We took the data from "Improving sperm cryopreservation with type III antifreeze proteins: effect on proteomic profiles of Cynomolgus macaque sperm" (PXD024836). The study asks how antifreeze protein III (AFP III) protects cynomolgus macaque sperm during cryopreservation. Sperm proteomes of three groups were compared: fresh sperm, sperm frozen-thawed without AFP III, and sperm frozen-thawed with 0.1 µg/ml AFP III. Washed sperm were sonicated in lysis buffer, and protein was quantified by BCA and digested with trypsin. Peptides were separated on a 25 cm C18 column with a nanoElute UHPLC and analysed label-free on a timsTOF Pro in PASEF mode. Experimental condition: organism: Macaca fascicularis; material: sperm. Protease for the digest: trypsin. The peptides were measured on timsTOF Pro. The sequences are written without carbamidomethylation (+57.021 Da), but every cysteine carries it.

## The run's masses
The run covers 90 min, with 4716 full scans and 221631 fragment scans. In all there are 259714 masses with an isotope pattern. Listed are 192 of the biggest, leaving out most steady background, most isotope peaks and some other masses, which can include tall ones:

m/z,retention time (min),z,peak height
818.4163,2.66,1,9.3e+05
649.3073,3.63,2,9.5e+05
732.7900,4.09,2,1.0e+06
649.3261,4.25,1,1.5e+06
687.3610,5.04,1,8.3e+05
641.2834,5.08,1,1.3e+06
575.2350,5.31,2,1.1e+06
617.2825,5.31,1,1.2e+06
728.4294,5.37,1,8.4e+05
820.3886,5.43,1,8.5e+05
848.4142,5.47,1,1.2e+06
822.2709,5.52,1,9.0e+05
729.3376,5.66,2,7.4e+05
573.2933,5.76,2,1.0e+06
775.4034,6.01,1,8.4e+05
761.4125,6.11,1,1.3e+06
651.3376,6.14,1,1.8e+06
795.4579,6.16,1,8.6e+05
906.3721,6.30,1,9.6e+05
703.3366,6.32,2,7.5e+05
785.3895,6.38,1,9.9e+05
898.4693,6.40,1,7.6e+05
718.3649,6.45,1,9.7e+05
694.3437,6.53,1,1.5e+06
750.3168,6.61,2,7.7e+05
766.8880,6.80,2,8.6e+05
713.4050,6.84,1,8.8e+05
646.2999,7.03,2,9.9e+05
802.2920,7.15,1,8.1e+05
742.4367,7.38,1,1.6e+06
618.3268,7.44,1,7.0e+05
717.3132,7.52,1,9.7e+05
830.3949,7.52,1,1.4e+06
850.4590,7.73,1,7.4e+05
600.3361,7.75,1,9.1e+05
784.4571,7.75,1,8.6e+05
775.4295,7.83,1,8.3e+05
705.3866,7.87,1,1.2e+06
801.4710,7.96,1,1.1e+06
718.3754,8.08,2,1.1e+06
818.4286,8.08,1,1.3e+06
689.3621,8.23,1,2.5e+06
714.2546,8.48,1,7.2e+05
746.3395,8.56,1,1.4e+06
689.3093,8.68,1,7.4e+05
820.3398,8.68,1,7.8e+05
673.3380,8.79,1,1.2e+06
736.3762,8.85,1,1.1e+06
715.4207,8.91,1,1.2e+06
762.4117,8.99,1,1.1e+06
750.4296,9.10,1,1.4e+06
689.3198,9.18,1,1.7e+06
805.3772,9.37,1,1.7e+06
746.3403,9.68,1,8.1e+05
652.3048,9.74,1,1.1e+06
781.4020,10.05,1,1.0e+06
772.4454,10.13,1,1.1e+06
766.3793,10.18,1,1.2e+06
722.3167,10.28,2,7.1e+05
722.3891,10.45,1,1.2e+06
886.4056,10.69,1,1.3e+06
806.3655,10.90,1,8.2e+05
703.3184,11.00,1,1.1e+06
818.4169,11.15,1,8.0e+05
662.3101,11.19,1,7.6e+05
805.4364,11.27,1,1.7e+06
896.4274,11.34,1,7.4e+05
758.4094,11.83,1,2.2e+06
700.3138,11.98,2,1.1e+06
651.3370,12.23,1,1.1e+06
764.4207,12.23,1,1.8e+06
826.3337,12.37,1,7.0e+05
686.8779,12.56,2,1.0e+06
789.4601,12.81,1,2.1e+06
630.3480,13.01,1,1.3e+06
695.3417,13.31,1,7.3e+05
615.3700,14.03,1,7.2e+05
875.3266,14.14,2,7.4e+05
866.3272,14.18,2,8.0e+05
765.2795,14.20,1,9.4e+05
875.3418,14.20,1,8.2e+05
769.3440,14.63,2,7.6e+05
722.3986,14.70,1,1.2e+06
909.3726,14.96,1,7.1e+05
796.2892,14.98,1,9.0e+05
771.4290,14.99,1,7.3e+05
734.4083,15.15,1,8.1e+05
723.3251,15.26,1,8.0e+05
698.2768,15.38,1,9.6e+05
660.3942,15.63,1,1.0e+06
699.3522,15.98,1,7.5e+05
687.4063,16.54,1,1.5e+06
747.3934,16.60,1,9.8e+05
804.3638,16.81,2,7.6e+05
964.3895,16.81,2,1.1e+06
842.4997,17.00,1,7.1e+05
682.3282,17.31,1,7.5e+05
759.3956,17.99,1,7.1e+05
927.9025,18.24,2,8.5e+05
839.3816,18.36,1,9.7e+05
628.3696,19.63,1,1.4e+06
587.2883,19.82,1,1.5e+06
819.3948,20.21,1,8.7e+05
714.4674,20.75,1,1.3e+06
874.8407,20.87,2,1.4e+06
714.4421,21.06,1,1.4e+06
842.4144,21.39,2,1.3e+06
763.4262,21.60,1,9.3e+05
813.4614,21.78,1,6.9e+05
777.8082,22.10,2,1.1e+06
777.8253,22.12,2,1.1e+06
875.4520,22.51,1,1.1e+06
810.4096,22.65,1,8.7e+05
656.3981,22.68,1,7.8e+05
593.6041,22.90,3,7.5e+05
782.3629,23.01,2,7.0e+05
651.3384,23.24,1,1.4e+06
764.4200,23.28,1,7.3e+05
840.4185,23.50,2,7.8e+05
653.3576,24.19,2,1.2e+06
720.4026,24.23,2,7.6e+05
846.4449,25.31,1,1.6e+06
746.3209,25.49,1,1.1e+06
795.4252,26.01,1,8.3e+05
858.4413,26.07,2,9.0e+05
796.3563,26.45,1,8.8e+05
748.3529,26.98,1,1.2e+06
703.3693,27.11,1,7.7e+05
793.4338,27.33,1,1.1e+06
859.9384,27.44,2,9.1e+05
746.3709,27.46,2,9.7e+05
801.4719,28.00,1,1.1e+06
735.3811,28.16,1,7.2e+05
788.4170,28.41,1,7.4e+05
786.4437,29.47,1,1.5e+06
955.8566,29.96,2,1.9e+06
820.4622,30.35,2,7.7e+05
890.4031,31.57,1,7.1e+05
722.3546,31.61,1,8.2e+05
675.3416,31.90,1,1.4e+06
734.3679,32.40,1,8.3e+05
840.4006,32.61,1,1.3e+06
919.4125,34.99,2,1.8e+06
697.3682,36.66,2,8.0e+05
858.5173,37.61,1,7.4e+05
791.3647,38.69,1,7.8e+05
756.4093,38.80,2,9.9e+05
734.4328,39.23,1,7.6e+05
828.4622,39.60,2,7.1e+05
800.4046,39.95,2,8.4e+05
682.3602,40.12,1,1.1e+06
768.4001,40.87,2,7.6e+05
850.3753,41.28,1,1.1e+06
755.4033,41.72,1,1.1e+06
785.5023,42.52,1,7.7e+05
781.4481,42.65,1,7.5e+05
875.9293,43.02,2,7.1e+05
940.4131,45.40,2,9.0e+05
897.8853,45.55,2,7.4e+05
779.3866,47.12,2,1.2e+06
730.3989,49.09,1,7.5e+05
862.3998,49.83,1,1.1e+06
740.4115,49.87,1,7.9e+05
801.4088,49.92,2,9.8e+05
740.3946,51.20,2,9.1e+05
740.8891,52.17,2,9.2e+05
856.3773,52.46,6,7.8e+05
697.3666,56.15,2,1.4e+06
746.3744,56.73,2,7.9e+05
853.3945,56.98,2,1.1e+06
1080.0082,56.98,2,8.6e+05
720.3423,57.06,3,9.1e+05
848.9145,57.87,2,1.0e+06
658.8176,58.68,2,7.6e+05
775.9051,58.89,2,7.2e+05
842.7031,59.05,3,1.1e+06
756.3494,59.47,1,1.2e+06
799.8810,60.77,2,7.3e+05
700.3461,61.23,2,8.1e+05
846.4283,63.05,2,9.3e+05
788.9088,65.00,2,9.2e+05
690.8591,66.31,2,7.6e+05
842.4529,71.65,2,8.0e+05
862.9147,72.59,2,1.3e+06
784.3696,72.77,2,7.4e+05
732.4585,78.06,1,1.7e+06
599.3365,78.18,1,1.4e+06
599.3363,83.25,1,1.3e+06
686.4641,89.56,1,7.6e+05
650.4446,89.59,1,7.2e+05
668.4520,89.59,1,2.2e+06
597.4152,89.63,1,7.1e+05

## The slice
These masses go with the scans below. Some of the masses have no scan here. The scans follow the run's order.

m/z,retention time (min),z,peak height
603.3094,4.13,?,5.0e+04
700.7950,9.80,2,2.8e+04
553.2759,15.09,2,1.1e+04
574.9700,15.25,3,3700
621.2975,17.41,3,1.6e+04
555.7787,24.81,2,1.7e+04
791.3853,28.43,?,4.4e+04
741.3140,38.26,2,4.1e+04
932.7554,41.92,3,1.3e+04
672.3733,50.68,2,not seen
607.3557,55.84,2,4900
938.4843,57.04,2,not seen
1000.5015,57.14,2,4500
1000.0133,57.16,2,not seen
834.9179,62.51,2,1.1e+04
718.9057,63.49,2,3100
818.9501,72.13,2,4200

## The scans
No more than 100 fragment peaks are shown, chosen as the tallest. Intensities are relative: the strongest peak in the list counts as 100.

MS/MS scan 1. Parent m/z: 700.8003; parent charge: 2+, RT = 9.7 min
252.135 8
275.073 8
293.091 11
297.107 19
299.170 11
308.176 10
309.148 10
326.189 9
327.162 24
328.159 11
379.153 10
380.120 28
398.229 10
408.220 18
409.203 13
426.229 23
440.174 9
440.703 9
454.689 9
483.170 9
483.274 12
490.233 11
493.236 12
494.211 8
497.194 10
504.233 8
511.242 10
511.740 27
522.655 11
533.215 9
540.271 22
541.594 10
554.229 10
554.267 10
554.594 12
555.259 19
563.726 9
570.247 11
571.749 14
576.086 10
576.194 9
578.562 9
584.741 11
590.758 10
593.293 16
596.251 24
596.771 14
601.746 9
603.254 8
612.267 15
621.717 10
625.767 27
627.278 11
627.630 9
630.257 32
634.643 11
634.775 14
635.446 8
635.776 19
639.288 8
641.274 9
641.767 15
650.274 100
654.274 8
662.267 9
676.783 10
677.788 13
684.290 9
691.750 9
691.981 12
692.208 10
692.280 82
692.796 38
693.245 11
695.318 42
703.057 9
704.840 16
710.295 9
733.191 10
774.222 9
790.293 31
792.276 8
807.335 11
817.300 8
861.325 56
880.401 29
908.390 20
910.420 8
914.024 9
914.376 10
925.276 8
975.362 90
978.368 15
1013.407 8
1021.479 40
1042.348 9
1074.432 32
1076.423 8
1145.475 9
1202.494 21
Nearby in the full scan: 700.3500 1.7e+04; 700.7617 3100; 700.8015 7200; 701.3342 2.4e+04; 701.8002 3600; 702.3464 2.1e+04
Top hit: TPGAVNACHISCN
Chance of being right: 99%
Fragment matches: y2 (293.09), a4 (299.17), b4-H2O (309.15), b4 (327.16), y3 (380.12), b5-H2O (408.22), b5 (426.23), int. NACH (483.17), b10^2 (511.24), b6 (540.27), b7-H2O (593.29), y11^2 (601.75), b12-H2O^2 (625.77), y5 (630.26), b12^2 (634.78), y12-H2O^2 (641.27), y12-NH3^2 (641.77), y12^2 (650.27), p-NH3^2 (692.28), y6 (790.29), y7 (861.33), a9 (880.40), b9 (908.39), y8 (975.36), b10 (1021.48), y9 (1074.43), y10 (1145.48), y11 (1202.49)

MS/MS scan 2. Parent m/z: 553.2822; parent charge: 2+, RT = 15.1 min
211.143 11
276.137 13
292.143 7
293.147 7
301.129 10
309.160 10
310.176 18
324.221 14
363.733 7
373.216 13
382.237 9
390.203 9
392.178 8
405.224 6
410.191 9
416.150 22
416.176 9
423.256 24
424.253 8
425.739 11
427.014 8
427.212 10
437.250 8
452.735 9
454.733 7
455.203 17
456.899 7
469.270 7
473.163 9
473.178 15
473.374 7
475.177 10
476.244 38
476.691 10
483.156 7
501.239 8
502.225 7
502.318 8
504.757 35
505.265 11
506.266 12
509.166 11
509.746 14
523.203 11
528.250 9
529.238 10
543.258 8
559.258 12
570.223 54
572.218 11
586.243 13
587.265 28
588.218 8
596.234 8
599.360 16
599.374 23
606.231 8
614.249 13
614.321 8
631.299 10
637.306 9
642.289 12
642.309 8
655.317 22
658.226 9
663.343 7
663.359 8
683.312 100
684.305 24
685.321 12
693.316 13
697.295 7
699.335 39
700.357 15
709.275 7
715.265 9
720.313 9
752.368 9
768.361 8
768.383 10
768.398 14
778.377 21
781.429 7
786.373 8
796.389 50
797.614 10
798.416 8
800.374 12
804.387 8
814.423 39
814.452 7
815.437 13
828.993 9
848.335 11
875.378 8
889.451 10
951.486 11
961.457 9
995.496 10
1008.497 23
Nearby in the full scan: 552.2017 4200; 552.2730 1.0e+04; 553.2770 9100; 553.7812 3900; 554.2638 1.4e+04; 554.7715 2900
Top hit: PGHYDILYK
Chance of being right: 99%
Fragment matches: b3 (292.14), y2-NH3 (293.15), y2 (310.18), int. YDI (392.18), int. HYD (416.15), y3 (423.26), b4 (455.20), y7^2 (476.24), y8^2 (504.76), int. YDIL (505.27), int. HYDI (529.24), b5 (570.22), a6 (655.32), b6 (683.31), a7 (768.40), b7-H2O (778.38), b7 (796.39), y6 (814.42), y7 (951.49), y8 (1008.50)

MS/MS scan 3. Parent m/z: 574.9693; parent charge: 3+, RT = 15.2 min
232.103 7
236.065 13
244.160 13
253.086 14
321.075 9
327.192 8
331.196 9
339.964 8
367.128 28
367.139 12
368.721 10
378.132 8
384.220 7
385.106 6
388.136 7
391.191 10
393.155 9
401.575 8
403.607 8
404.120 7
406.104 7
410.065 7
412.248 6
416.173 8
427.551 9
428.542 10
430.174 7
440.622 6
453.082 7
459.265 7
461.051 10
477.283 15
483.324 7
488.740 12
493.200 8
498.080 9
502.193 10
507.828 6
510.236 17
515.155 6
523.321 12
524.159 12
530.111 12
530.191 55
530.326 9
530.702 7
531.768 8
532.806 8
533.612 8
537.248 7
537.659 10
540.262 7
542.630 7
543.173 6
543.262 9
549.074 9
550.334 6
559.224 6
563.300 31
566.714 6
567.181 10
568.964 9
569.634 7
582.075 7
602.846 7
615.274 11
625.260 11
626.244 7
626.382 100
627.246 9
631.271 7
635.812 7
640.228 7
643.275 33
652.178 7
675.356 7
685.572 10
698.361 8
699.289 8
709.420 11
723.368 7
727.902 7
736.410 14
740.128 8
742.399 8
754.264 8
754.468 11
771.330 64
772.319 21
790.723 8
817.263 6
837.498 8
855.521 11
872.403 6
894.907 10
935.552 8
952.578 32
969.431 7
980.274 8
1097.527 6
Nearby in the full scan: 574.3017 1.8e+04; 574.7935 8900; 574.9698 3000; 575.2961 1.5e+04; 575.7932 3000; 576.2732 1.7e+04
Top hit: N(deam)HNYLQPTKPVVSPK
Chance of being right: 95%
Fragment matches: b2-NH3 (236.07), y2 (244.16), b2 (253.09), y3 (331.20), b3 (367.14), int. NYL (391.19), y4-H2O (412.25), int. PTKPV (523.32), b4 (530.19), b9-H2O^2 (540.26), p-H2O^3 (568.96), b5-H2O (625.26), b5-NH3 (626.24), y6 (626.38), b5 (643.28), y7 (754.47), b6 (771.33), y8-H2O (837.50), y8 (855.52), y9-NH3 (935.55), y9 (952.58), b8 (969.43), b9 (1097.53)

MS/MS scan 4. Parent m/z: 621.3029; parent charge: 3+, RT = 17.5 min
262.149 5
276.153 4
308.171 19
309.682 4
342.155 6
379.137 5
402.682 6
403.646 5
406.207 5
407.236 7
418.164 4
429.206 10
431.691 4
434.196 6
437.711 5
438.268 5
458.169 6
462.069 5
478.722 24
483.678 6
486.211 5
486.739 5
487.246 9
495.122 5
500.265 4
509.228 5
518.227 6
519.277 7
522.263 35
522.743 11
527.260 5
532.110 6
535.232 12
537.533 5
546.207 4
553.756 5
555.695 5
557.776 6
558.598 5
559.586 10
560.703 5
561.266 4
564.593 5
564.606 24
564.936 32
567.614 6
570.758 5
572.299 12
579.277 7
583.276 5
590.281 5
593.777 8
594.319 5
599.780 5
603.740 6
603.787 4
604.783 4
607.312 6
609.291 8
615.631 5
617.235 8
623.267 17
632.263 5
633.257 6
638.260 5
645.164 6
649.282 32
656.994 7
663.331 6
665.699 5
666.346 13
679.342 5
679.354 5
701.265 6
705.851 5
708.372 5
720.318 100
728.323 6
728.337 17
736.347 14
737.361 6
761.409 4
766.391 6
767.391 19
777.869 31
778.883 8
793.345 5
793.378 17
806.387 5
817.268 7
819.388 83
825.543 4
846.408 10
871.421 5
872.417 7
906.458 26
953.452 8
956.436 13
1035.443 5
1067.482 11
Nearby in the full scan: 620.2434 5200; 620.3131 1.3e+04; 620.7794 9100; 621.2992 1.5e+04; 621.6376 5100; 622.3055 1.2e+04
Top hit: VAHVDGVDLHVANTGDSR
Chance of being right: 99%
Fragment matches: y2 (262.15), b3 (308.17), b4 (407.24), y4 (434.20), y9^2 (478.72), b5 (522.26), b6-H2O (561.27), y16^3 (564.61), y16^3+i (564.94), b6 (579.28), b12^2 (607.31), p-NH3^3 (615.63), y6-NH3 (632.26), y6 (649.28), b14-H2O^2 (705.85), y7 (720.32), y14^2 (728.34), y15^2 (777.87), b8 (793.38), y8 (819.39), y16^2 (846.41), b9 (906.46), y9 (956.44)

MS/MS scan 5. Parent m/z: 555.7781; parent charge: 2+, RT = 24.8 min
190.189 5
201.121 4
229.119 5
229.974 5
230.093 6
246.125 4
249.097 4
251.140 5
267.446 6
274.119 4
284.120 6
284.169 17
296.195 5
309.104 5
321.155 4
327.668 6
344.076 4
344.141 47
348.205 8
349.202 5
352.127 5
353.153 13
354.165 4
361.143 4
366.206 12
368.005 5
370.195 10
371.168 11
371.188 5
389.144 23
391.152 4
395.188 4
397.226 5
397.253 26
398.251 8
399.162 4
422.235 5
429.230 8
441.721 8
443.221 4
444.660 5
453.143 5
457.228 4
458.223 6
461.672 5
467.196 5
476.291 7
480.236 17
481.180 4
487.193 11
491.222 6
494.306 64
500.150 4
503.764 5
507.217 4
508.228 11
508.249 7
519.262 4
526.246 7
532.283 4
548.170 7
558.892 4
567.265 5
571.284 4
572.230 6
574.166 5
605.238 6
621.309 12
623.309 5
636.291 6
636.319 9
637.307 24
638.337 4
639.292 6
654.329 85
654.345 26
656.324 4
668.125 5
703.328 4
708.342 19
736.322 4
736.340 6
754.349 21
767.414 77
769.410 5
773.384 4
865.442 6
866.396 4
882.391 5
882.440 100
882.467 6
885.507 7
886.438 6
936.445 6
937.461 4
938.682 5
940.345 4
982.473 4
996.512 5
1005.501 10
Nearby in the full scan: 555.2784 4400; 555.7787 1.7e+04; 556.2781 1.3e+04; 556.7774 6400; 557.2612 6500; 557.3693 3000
Top hit: DLDICPLHK
Chance of being right: 99%
Fragment matches: a2 (201.12), b2 (229.12), y2 (284.17), y5^2 (327.67), b3 (344.14), int. DIC (389.14), y3 (397.25), a4 (429.23), y7^2 (441.72), b4 (457.23), y4-H2O (476.29), y4 (494.31), int. CPLH (508.23), y5-NH3 (637.31), y5 (654.35), y6 (767.41), y7 (882.44)

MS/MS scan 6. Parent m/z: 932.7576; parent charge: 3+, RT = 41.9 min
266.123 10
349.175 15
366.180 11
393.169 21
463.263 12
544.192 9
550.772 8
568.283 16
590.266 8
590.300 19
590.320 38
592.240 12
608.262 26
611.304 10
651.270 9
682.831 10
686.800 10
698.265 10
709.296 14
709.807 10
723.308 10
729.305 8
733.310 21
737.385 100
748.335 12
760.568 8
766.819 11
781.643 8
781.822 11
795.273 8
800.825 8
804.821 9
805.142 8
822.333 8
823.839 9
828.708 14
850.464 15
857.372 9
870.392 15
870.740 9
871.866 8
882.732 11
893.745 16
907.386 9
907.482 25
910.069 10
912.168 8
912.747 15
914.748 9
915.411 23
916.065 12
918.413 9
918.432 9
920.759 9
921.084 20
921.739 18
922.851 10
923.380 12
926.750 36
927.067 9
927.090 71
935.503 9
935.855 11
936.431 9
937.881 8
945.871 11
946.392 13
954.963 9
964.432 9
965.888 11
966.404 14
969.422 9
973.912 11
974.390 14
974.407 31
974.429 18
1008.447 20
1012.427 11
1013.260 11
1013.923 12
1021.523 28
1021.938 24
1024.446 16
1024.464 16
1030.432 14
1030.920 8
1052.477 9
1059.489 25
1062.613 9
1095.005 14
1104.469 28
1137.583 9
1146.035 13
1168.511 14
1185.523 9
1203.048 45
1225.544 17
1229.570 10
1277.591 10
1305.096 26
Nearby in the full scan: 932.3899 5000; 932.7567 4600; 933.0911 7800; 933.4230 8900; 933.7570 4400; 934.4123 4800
Top hit: TSGFNTAAVDHEADGSTNNGIFQISSR
Chance of being right: 90%
Fragment matches: y3 (349.18), b4 (393.17), y10^2 (568.28), b6-H2O (590.27), y5 (590.32), b6 (608.26), b13^2 (651.27), b8-NH3 (733.31), y6 (737.39), b17-H2O^2 (822.33), y7 (850.46), y8 (907.48), p-H2O^3 (926.75), p-NH3^3 (927.09), a10 (936.43), b10 (964.43), b20^2 (973.91), y18^2 (974.43), y9 (1021.52), b21-NH3^2 (1021.94), b21^2 (1030.43), y20^2 (1059.49), y21^2 (1095.01)

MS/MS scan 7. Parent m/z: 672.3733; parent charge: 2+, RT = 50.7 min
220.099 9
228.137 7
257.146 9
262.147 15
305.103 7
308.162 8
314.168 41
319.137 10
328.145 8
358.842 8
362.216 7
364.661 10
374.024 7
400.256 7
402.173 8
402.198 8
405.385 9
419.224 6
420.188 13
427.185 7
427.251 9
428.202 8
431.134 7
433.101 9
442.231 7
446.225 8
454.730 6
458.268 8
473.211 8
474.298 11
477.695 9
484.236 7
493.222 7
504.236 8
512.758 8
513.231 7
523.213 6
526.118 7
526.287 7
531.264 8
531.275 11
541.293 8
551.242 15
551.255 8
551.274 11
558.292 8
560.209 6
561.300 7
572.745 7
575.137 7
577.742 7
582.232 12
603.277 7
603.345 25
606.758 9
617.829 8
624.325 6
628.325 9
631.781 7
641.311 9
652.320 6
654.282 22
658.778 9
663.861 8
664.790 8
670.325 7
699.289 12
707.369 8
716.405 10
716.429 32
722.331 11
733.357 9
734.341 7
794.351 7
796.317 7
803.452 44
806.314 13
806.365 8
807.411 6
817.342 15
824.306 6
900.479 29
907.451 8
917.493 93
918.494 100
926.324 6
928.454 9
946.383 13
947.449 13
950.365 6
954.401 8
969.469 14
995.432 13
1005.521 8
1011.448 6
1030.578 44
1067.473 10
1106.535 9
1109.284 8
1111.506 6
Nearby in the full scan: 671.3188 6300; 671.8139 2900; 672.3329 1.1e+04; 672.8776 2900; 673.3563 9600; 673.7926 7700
Top hit: VDVINSIEIVSR
Chance of being right: 99%
Fragment matches: y2 (262.15), b3 (314.17), b4 (427.25), y4 (474.30), b5 (541.29), y5 (603.35), b6 (628.33), p-NH3^2 (663.86), y6 (716.43), y7 (803.45), y8-NH3 (900.48), y8 (917.49), y8+i (918.49), y9 (1030.58)

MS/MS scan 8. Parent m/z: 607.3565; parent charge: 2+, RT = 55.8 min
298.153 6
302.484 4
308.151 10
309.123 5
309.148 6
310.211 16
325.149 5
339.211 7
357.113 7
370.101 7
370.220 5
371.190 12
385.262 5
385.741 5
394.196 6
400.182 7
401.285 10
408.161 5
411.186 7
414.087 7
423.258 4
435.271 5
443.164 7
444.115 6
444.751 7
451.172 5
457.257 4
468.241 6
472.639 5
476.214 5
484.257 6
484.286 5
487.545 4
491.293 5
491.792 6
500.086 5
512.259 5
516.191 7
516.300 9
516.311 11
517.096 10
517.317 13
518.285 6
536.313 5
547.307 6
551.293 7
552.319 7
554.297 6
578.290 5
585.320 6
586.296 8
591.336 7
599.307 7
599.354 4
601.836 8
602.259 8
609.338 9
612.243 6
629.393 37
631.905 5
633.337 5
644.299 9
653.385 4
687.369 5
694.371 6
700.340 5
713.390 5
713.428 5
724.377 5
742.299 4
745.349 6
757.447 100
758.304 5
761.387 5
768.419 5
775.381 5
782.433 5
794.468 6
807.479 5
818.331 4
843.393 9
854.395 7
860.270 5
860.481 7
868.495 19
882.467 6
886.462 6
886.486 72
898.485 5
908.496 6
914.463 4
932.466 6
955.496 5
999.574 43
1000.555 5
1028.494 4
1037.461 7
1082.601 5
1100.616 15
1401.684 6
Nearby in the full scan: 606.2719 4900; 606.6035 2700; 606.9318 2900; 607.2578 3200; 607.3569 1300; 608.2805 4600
Top hit: LTLEQIDLIR
Chance of being right: 99%
Fragment matches: b3-H2O (310.21), y6-H2O^2 (370.22), int. LEQ (371.19), y3 (401.29), b4 (457.26), y8-H2O^2 (491.29), y8-H2O^2+i (491.79), y4 (516.31), b5 (585.32), y5 (629.39), y6 (757.45), y7-H2O (868.50), y7 (886.49), b8-H2O (908.50), y8 (999.57), y9-H2O (1082.60), y9 (1100.62)

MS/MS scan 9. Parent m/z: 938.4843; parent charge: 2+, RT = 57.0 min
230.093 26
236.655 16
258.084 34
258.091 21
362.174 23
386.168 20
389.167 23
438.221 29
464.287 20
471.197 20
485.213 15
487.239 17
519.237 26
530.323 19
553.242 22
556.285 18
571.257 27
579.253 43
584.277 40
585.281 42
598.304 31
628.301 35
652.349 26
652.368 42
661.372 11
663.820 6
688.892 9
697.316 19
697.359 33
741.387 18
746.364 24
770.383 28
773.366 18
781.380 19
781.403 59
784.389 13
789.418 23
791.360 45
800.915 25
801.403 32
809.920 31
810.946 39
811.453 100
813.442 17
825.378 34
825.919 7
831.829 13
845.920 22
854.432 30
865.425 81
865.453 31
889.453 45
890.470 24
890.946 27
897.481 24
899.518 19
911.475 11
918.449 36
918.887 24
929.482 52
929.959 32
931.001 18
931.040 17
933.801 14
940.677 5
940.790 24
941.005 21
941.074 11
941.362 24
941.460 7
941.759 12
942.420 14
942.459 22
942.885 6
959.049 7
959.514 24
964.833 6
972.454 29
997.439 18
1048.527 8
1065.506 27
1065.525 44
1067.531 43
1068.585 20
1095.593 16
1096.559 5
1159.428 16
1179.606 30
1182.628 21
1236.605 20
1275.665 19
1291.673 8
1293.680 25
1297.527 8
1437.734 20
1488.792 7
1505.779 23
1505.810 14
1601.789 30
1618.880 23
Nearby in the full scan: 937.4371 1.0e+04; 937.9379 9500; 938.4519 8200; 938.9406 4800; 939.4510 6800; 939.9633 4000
Top hit: PCIGGVILFHETLYEK
Chance of being right: 90%
Fragment matches: a2 (230.09), b2 (258.09), b5 (485.21), a6 (556.29), b6 (584.28), b7 (697.36), b14^2 (800.92), b15^2 (865.43), p-H2O^2 (929.48), p-NH3^2 (929.96), y8-H2O (1048.53), y9 (1179.61), y10-NH3 (1275.67), b13 (1437.73), y13-NH3 (1488.79), y13 (1505.81), y14 (1618.88)

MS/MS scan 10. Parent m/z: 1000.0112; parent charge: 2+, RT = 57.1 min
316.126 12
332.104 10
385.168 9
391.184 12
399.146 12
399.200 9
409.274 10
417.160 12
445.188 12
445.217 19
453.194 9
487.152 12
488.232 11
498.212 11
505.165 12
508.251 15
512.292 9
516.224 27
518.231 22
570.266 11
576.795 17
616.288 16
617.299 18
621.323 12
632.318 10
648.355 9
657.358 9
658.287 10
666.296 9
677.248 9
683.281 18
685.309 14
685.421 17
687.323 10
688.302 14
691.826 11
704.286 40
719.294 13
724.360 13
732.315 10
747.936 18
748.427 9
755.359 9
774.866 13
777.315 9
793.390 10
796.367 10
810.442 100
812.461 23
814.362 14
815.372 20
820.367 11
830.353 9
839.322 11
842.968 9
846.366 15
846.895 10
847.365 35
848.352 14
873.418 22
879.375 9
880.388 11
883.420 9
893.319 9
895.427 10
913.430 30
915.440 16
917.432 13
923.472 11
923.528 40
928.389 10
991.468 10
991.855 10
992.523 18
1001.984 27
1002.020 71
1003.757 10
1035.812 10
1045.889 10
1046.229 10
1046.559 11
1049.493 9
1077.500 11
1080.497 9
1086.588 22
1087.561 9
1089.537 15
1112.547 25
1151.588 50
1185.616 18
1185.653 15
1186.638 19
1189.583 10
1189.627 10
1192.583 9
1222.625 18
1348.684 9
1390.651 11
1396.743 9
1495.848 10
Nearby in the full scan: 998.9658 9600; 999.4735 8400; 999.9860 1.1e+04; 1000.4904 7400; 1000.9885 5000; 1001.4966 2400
Top hit: ECSQPVLVYIPPQAELR
Chance of being right: 90%
Fragment matches: b4-H2O (487.15), b4 (505.17), b6-H2O (683.28), int. PVLVYI (685.42), y13^2 (747.94), b7-H2O (796.37), y7 (810.44), b7 (814.36), b8-H2O (895.43), b8 (913.43), y8 (923.53), y9 (1086.59), y10 (1185.65), b10 (1189.58)

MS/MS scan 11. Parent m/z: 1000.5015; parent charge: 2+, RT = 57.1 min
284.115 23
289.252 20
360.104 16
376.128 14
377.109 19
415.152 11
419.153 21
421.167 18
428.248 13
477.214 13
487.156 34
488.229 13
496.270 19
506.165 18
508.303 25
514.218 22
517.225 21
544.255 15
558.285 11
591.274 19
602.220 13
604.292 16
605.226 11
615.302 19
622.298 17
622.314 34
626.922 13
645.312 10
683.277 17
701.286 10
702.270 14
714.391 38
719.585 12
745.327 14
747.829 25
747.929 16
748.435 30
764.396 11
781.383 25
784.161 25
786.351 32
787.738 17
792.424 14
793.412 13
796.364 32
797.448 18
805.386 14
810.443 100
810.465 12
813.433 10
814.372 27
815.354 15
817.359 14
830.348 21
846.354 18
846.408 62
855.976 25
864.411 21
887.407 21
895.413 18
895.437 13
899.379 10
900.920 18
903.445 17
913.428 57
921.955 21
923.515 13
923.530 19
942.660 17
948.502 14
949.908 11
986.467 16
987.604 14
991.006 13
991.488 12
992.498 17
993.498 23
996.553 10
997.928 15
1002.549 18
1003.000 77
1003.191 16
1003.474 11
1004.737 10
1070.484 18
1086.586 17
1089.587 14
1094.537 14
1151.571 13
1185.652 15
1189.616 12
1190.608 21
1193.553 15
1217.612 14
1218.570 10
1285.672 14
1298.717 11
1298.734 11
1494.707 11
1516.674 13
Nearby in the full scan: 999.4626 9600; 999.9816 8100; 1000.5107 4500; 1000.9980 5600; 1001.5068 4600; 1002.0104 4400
Top hit: ECSQPVLVYIPPQAELR with an M+1 precursor
Chance of being right: 90%
Fragment matches: int. CSQ (376.13), b3 (377.11), b4-H2O (487.16), b5 (602.22), b6-H2O (683.28), b6 (701.29), y13^2 (747.93), y13^2+i (748.44), y7-H2O (792.42), y7-NH3 (793.41), b7-H2O (796.36), y7 (810.44), b7 (814.37), b8-H2O (895.44), b8 (913.43), y8 (923.53), p-H2O^2 (991.01), p-NH3^2 (991.49), y9 (1086.59), y10 (1185.65), y11 (1298.73), b13-NH3 (1494.71)

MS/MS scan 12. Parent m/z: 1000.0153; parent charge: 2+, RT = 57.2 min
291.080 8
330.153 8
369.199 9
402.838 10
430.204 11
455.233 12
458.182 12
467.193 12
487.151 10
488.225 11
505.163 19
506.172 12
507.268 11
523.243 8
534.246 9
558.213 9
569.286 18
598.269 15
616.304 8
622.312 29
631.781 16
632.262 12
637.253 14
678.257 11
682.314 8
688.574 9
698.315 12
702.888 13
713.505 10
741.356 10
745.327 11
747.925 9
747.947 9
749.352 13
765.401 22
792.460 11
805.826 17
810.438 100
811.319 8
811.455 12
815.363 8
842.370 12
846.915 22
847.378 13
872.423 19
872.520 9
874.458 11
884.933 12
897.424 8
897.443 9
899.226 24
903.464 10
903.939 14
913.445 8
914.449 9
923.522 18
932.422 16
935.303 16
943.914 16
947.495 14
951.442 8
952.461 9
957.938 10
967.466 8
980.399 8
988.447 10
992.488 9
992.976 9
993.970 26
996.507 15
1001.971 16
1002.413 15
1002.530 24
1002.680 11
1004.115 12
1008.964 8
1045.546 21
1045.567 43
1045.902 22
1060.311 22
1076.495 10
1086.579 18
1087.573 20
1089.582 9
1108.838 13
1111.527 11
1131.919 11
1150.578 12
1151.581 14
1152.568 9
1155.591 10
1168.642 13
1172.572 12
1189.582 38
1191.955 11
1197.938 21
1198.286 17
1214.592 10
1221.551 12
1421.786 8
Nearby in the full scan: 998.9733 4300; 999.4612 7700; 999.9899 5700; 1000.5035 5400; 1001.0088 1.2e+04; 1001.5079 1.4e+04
The same precursor as scan 10 and at about the same time. The peaks in common include scan 10's b4, b8, b10, y7, y8, y9 and y13^2.
Top hit: ECSQPVLVYIPPQAELR
Chance of being right: 90%
Fragment matches: b4-H2O (487.15), b4 (505.16), y13^2 (747.93), y7 (810.44), b8 (913.45), b8+i (914.45), y8 (923.52), b9 (1076.50), y9 (1086.58), y9+i (1087.57), y10-NH3 (1168.64), b10-NH3 (1172.57), b10 (1189.58)

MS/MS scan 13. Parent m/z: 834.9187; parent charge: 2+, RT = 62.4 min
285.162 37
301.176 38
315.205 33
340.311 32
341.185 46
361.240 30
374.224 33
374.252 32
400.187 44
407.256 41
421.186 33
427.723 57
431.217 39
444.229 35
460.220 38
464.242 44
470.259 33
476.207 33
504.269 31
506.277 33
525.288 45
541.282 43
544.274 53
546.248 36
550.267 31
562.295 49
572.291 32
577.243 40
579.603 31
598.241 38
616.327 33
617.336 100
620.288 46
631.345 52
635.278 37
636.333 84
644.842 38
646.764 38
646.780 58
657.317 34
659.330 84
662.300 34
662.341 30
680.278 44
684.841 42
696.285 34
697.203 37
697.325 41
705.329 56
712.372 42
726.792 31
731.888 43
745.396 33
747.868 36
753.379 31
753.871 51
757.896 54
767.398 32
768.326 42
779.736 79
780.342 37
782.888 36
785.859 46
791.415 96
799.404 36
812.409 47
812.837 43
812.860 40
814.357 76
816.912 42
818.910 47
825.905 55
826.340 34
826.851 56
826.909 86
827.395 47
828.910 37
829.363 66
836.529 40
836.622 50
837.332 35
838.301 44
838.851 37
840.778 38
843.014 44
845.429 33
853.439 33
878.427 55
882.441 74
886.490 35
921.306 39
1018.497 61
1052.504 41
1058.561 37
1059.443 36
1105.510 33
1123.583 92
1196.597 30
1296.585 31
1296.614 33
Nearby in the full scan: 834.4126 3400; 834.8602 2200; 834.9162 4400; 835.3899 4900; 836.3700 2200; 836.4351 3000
Top hit: SPVDFLQHQGWGGIK
Chance of being right: 95%
Fragment matches: b5 (546.25), y10^2 (562.30), y6 (617.34), b6 (659.33), y12-NH3^2 (684.84), b13^2 (705.33), y7 (745.40), y14-NH3^2 (782.89), y14^2 (791.42), p-H2O^2 (825.91), y8 (882.44), b9 (1052.50), y10 (1123.58)

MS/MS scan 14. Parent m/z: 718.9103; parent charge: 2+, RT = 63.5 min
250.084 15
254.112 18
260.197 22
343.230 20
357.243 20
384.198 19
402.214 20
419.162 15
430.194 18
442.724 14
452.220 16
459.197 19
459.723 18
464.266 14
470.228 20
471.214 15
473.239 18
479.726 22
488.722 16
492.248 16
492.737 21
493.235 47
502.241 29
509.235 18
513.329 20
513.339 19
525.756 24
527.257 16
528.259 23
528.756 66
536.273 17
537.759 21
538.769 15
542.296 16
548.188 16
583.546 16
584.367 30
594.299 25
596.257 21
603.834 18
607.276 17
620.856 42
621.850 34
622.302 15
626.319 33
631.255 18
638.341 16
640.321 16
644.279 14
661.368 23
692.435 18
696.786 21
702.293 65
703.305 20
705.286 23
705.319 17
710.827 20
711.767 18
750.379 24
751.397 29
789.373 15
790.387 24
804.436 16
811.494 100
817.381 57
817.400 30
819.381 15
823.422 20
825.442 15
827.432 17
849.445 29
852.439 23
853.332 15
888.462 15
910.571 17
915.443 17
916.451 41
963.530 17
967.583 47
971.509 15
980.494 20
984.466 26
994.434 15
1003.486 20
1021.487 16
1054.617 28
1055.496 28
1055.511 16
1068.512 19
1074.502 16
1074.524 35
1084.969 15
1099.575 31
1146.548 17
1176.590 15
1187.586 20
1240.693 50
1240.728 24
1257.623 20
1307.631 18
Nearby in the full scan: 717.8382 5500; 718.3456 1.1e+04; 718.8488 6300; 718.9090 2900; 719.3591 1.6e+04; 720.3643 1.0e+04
Top hit: PVWSGVNIAGVPLK
Chance of being right: 99%
Fragment matches: y2 (260.20), y3 (357.24), b4-H2O (452.22), b4 (470.23), y5 (513.34), b5 (527.26), y6 (584.37), y12^2 (620.86), b6 (626.32), y13-H2O^2 (661.37), y8 (811.49), y9 (910.57), y10 (967.58), y11 (1054.62), y12 (1240.69)

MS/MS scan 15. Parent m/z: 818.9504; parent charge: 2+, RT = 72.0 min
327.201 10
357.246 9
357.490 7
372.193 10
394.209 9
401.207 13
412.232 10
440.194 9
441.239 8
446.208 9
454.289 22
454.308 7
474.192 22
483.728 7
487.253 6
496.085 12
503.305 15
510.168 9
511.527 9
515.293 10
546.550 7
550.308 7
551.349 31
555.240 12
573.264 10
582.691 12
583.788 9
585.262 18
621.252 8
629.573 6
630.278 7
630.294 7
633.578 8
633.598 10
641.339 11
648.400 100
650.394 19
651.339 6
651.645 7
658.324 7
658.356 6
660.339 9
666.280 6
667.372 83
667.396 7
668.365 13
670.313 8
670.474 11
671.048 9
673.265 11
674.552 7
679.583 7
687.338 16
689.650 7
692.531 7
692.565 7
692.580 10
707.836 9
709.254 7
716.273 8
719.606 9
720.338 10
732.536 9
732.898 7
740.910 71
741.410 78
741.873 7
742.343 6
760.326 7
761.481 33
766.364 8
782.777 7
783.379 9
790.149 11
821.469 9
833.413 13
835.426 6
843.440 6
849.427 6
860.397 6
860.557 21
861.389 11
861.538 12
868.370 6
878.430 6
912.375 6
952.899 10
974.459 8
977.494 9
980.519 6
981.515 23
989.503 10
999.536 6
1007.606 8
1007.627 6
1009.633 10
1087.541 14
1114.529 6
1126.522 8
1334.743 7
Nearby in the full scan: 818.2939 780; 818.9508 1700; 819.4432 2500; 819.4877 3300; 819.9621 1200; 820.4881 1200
Top hit: GVFPDNFVLPPPPIK
Chance of being right: 99%
Fragment matches: y3 (357.25), y4 (454.31), int. FPDN (474.19), y5 (551.35), int. PDNFV (573.26), b6 (630.29), y6 (648.40), y12^2 (667.37), y13^2 (740.91), y13^2+i (741.41), b7-NH3 (760.33), y7 (761.48), y8 (860.56), b9 (989.50), y9 (1007.63)

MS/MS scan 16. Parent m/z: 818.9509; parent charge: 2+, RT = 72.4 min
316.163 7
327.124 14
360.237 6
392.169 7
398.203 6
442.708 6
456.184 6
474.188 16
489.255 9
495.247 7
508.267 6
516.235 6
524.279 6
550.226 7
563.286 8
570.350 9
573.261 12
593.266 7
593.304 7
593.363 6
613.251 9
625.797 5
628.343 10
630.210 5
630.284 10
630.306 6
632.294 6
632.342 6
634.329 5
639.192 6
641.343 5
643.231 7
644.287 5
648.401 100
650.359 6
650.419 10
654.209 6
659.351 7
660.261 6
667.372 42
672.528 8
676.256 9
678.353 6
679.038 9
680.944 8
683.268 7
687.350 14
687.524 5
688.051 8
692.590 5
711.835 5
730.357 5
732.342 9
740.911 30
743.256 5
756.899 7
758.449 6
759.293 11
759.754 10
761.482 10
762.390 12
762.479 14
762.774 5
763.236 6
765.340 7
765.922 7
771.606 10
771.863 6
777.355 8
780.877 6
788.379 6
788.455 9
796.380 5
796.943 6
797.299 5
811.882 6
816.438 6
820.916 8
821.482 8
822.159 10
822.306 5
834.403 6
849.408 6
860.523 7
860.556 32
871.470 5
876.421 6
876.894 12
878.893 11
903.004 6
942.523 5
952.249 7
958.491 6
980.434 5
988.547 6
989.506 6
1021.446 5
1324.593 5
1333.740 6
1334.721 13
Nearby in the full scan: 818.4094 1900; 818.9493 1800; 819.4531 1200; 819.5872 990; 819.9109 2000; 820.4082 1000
The same precursor as scan 15 and at about the same time. Shared peaks include that scan's b6, b9, y6, y7, y8, y12^2 and y13^2.
Top hit: GVFPDNFVLPPPPIK
Chance of being right: 90%
Fragment matches: b5 (516.24), int. PDNFV (573.26), b6-NH3 (613.25), b6 (630.28), y6 (648.40), y12^2 (667.37), y13^2 (740.91), y7 (761.48), b7 (777.36), y8 (860.56), b8 (876.42), b9 (989.51), y12 (1333.74)

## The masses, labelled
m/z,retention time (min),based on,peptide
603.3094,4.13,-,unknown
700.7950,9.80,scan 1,TPGAVNACHISCN
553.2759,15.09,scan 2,PGHYDILYK
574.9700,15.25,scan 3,N(deam)HNYLQPTKPVVSPK
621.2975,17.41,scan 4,VAHVDGVDLHVANTGDSR
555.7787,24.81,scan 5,DLDICPLHK
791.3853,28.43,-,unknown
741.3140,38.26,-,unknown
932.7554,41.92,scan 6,TSGFNTAAVDHEADGSTNNGIFQISSR
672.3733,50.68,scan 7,VDVINSIEIVSR
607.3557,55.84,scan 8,LTLEQIDLIR
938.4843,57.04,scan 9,PCIGGVILFHETLYEK
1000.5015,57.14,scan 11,ECSQPVLVYIPPQAELR with an M+1 precursor
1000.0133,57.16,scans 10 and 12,ECSQPVLVYIPPQAELR
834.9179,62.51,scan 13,SPVDFLQHQGWGGIK
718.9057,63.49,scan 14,PVWSGVNIAGVPLK
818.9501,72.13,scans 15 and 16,GVFPDNFVLPPPPIK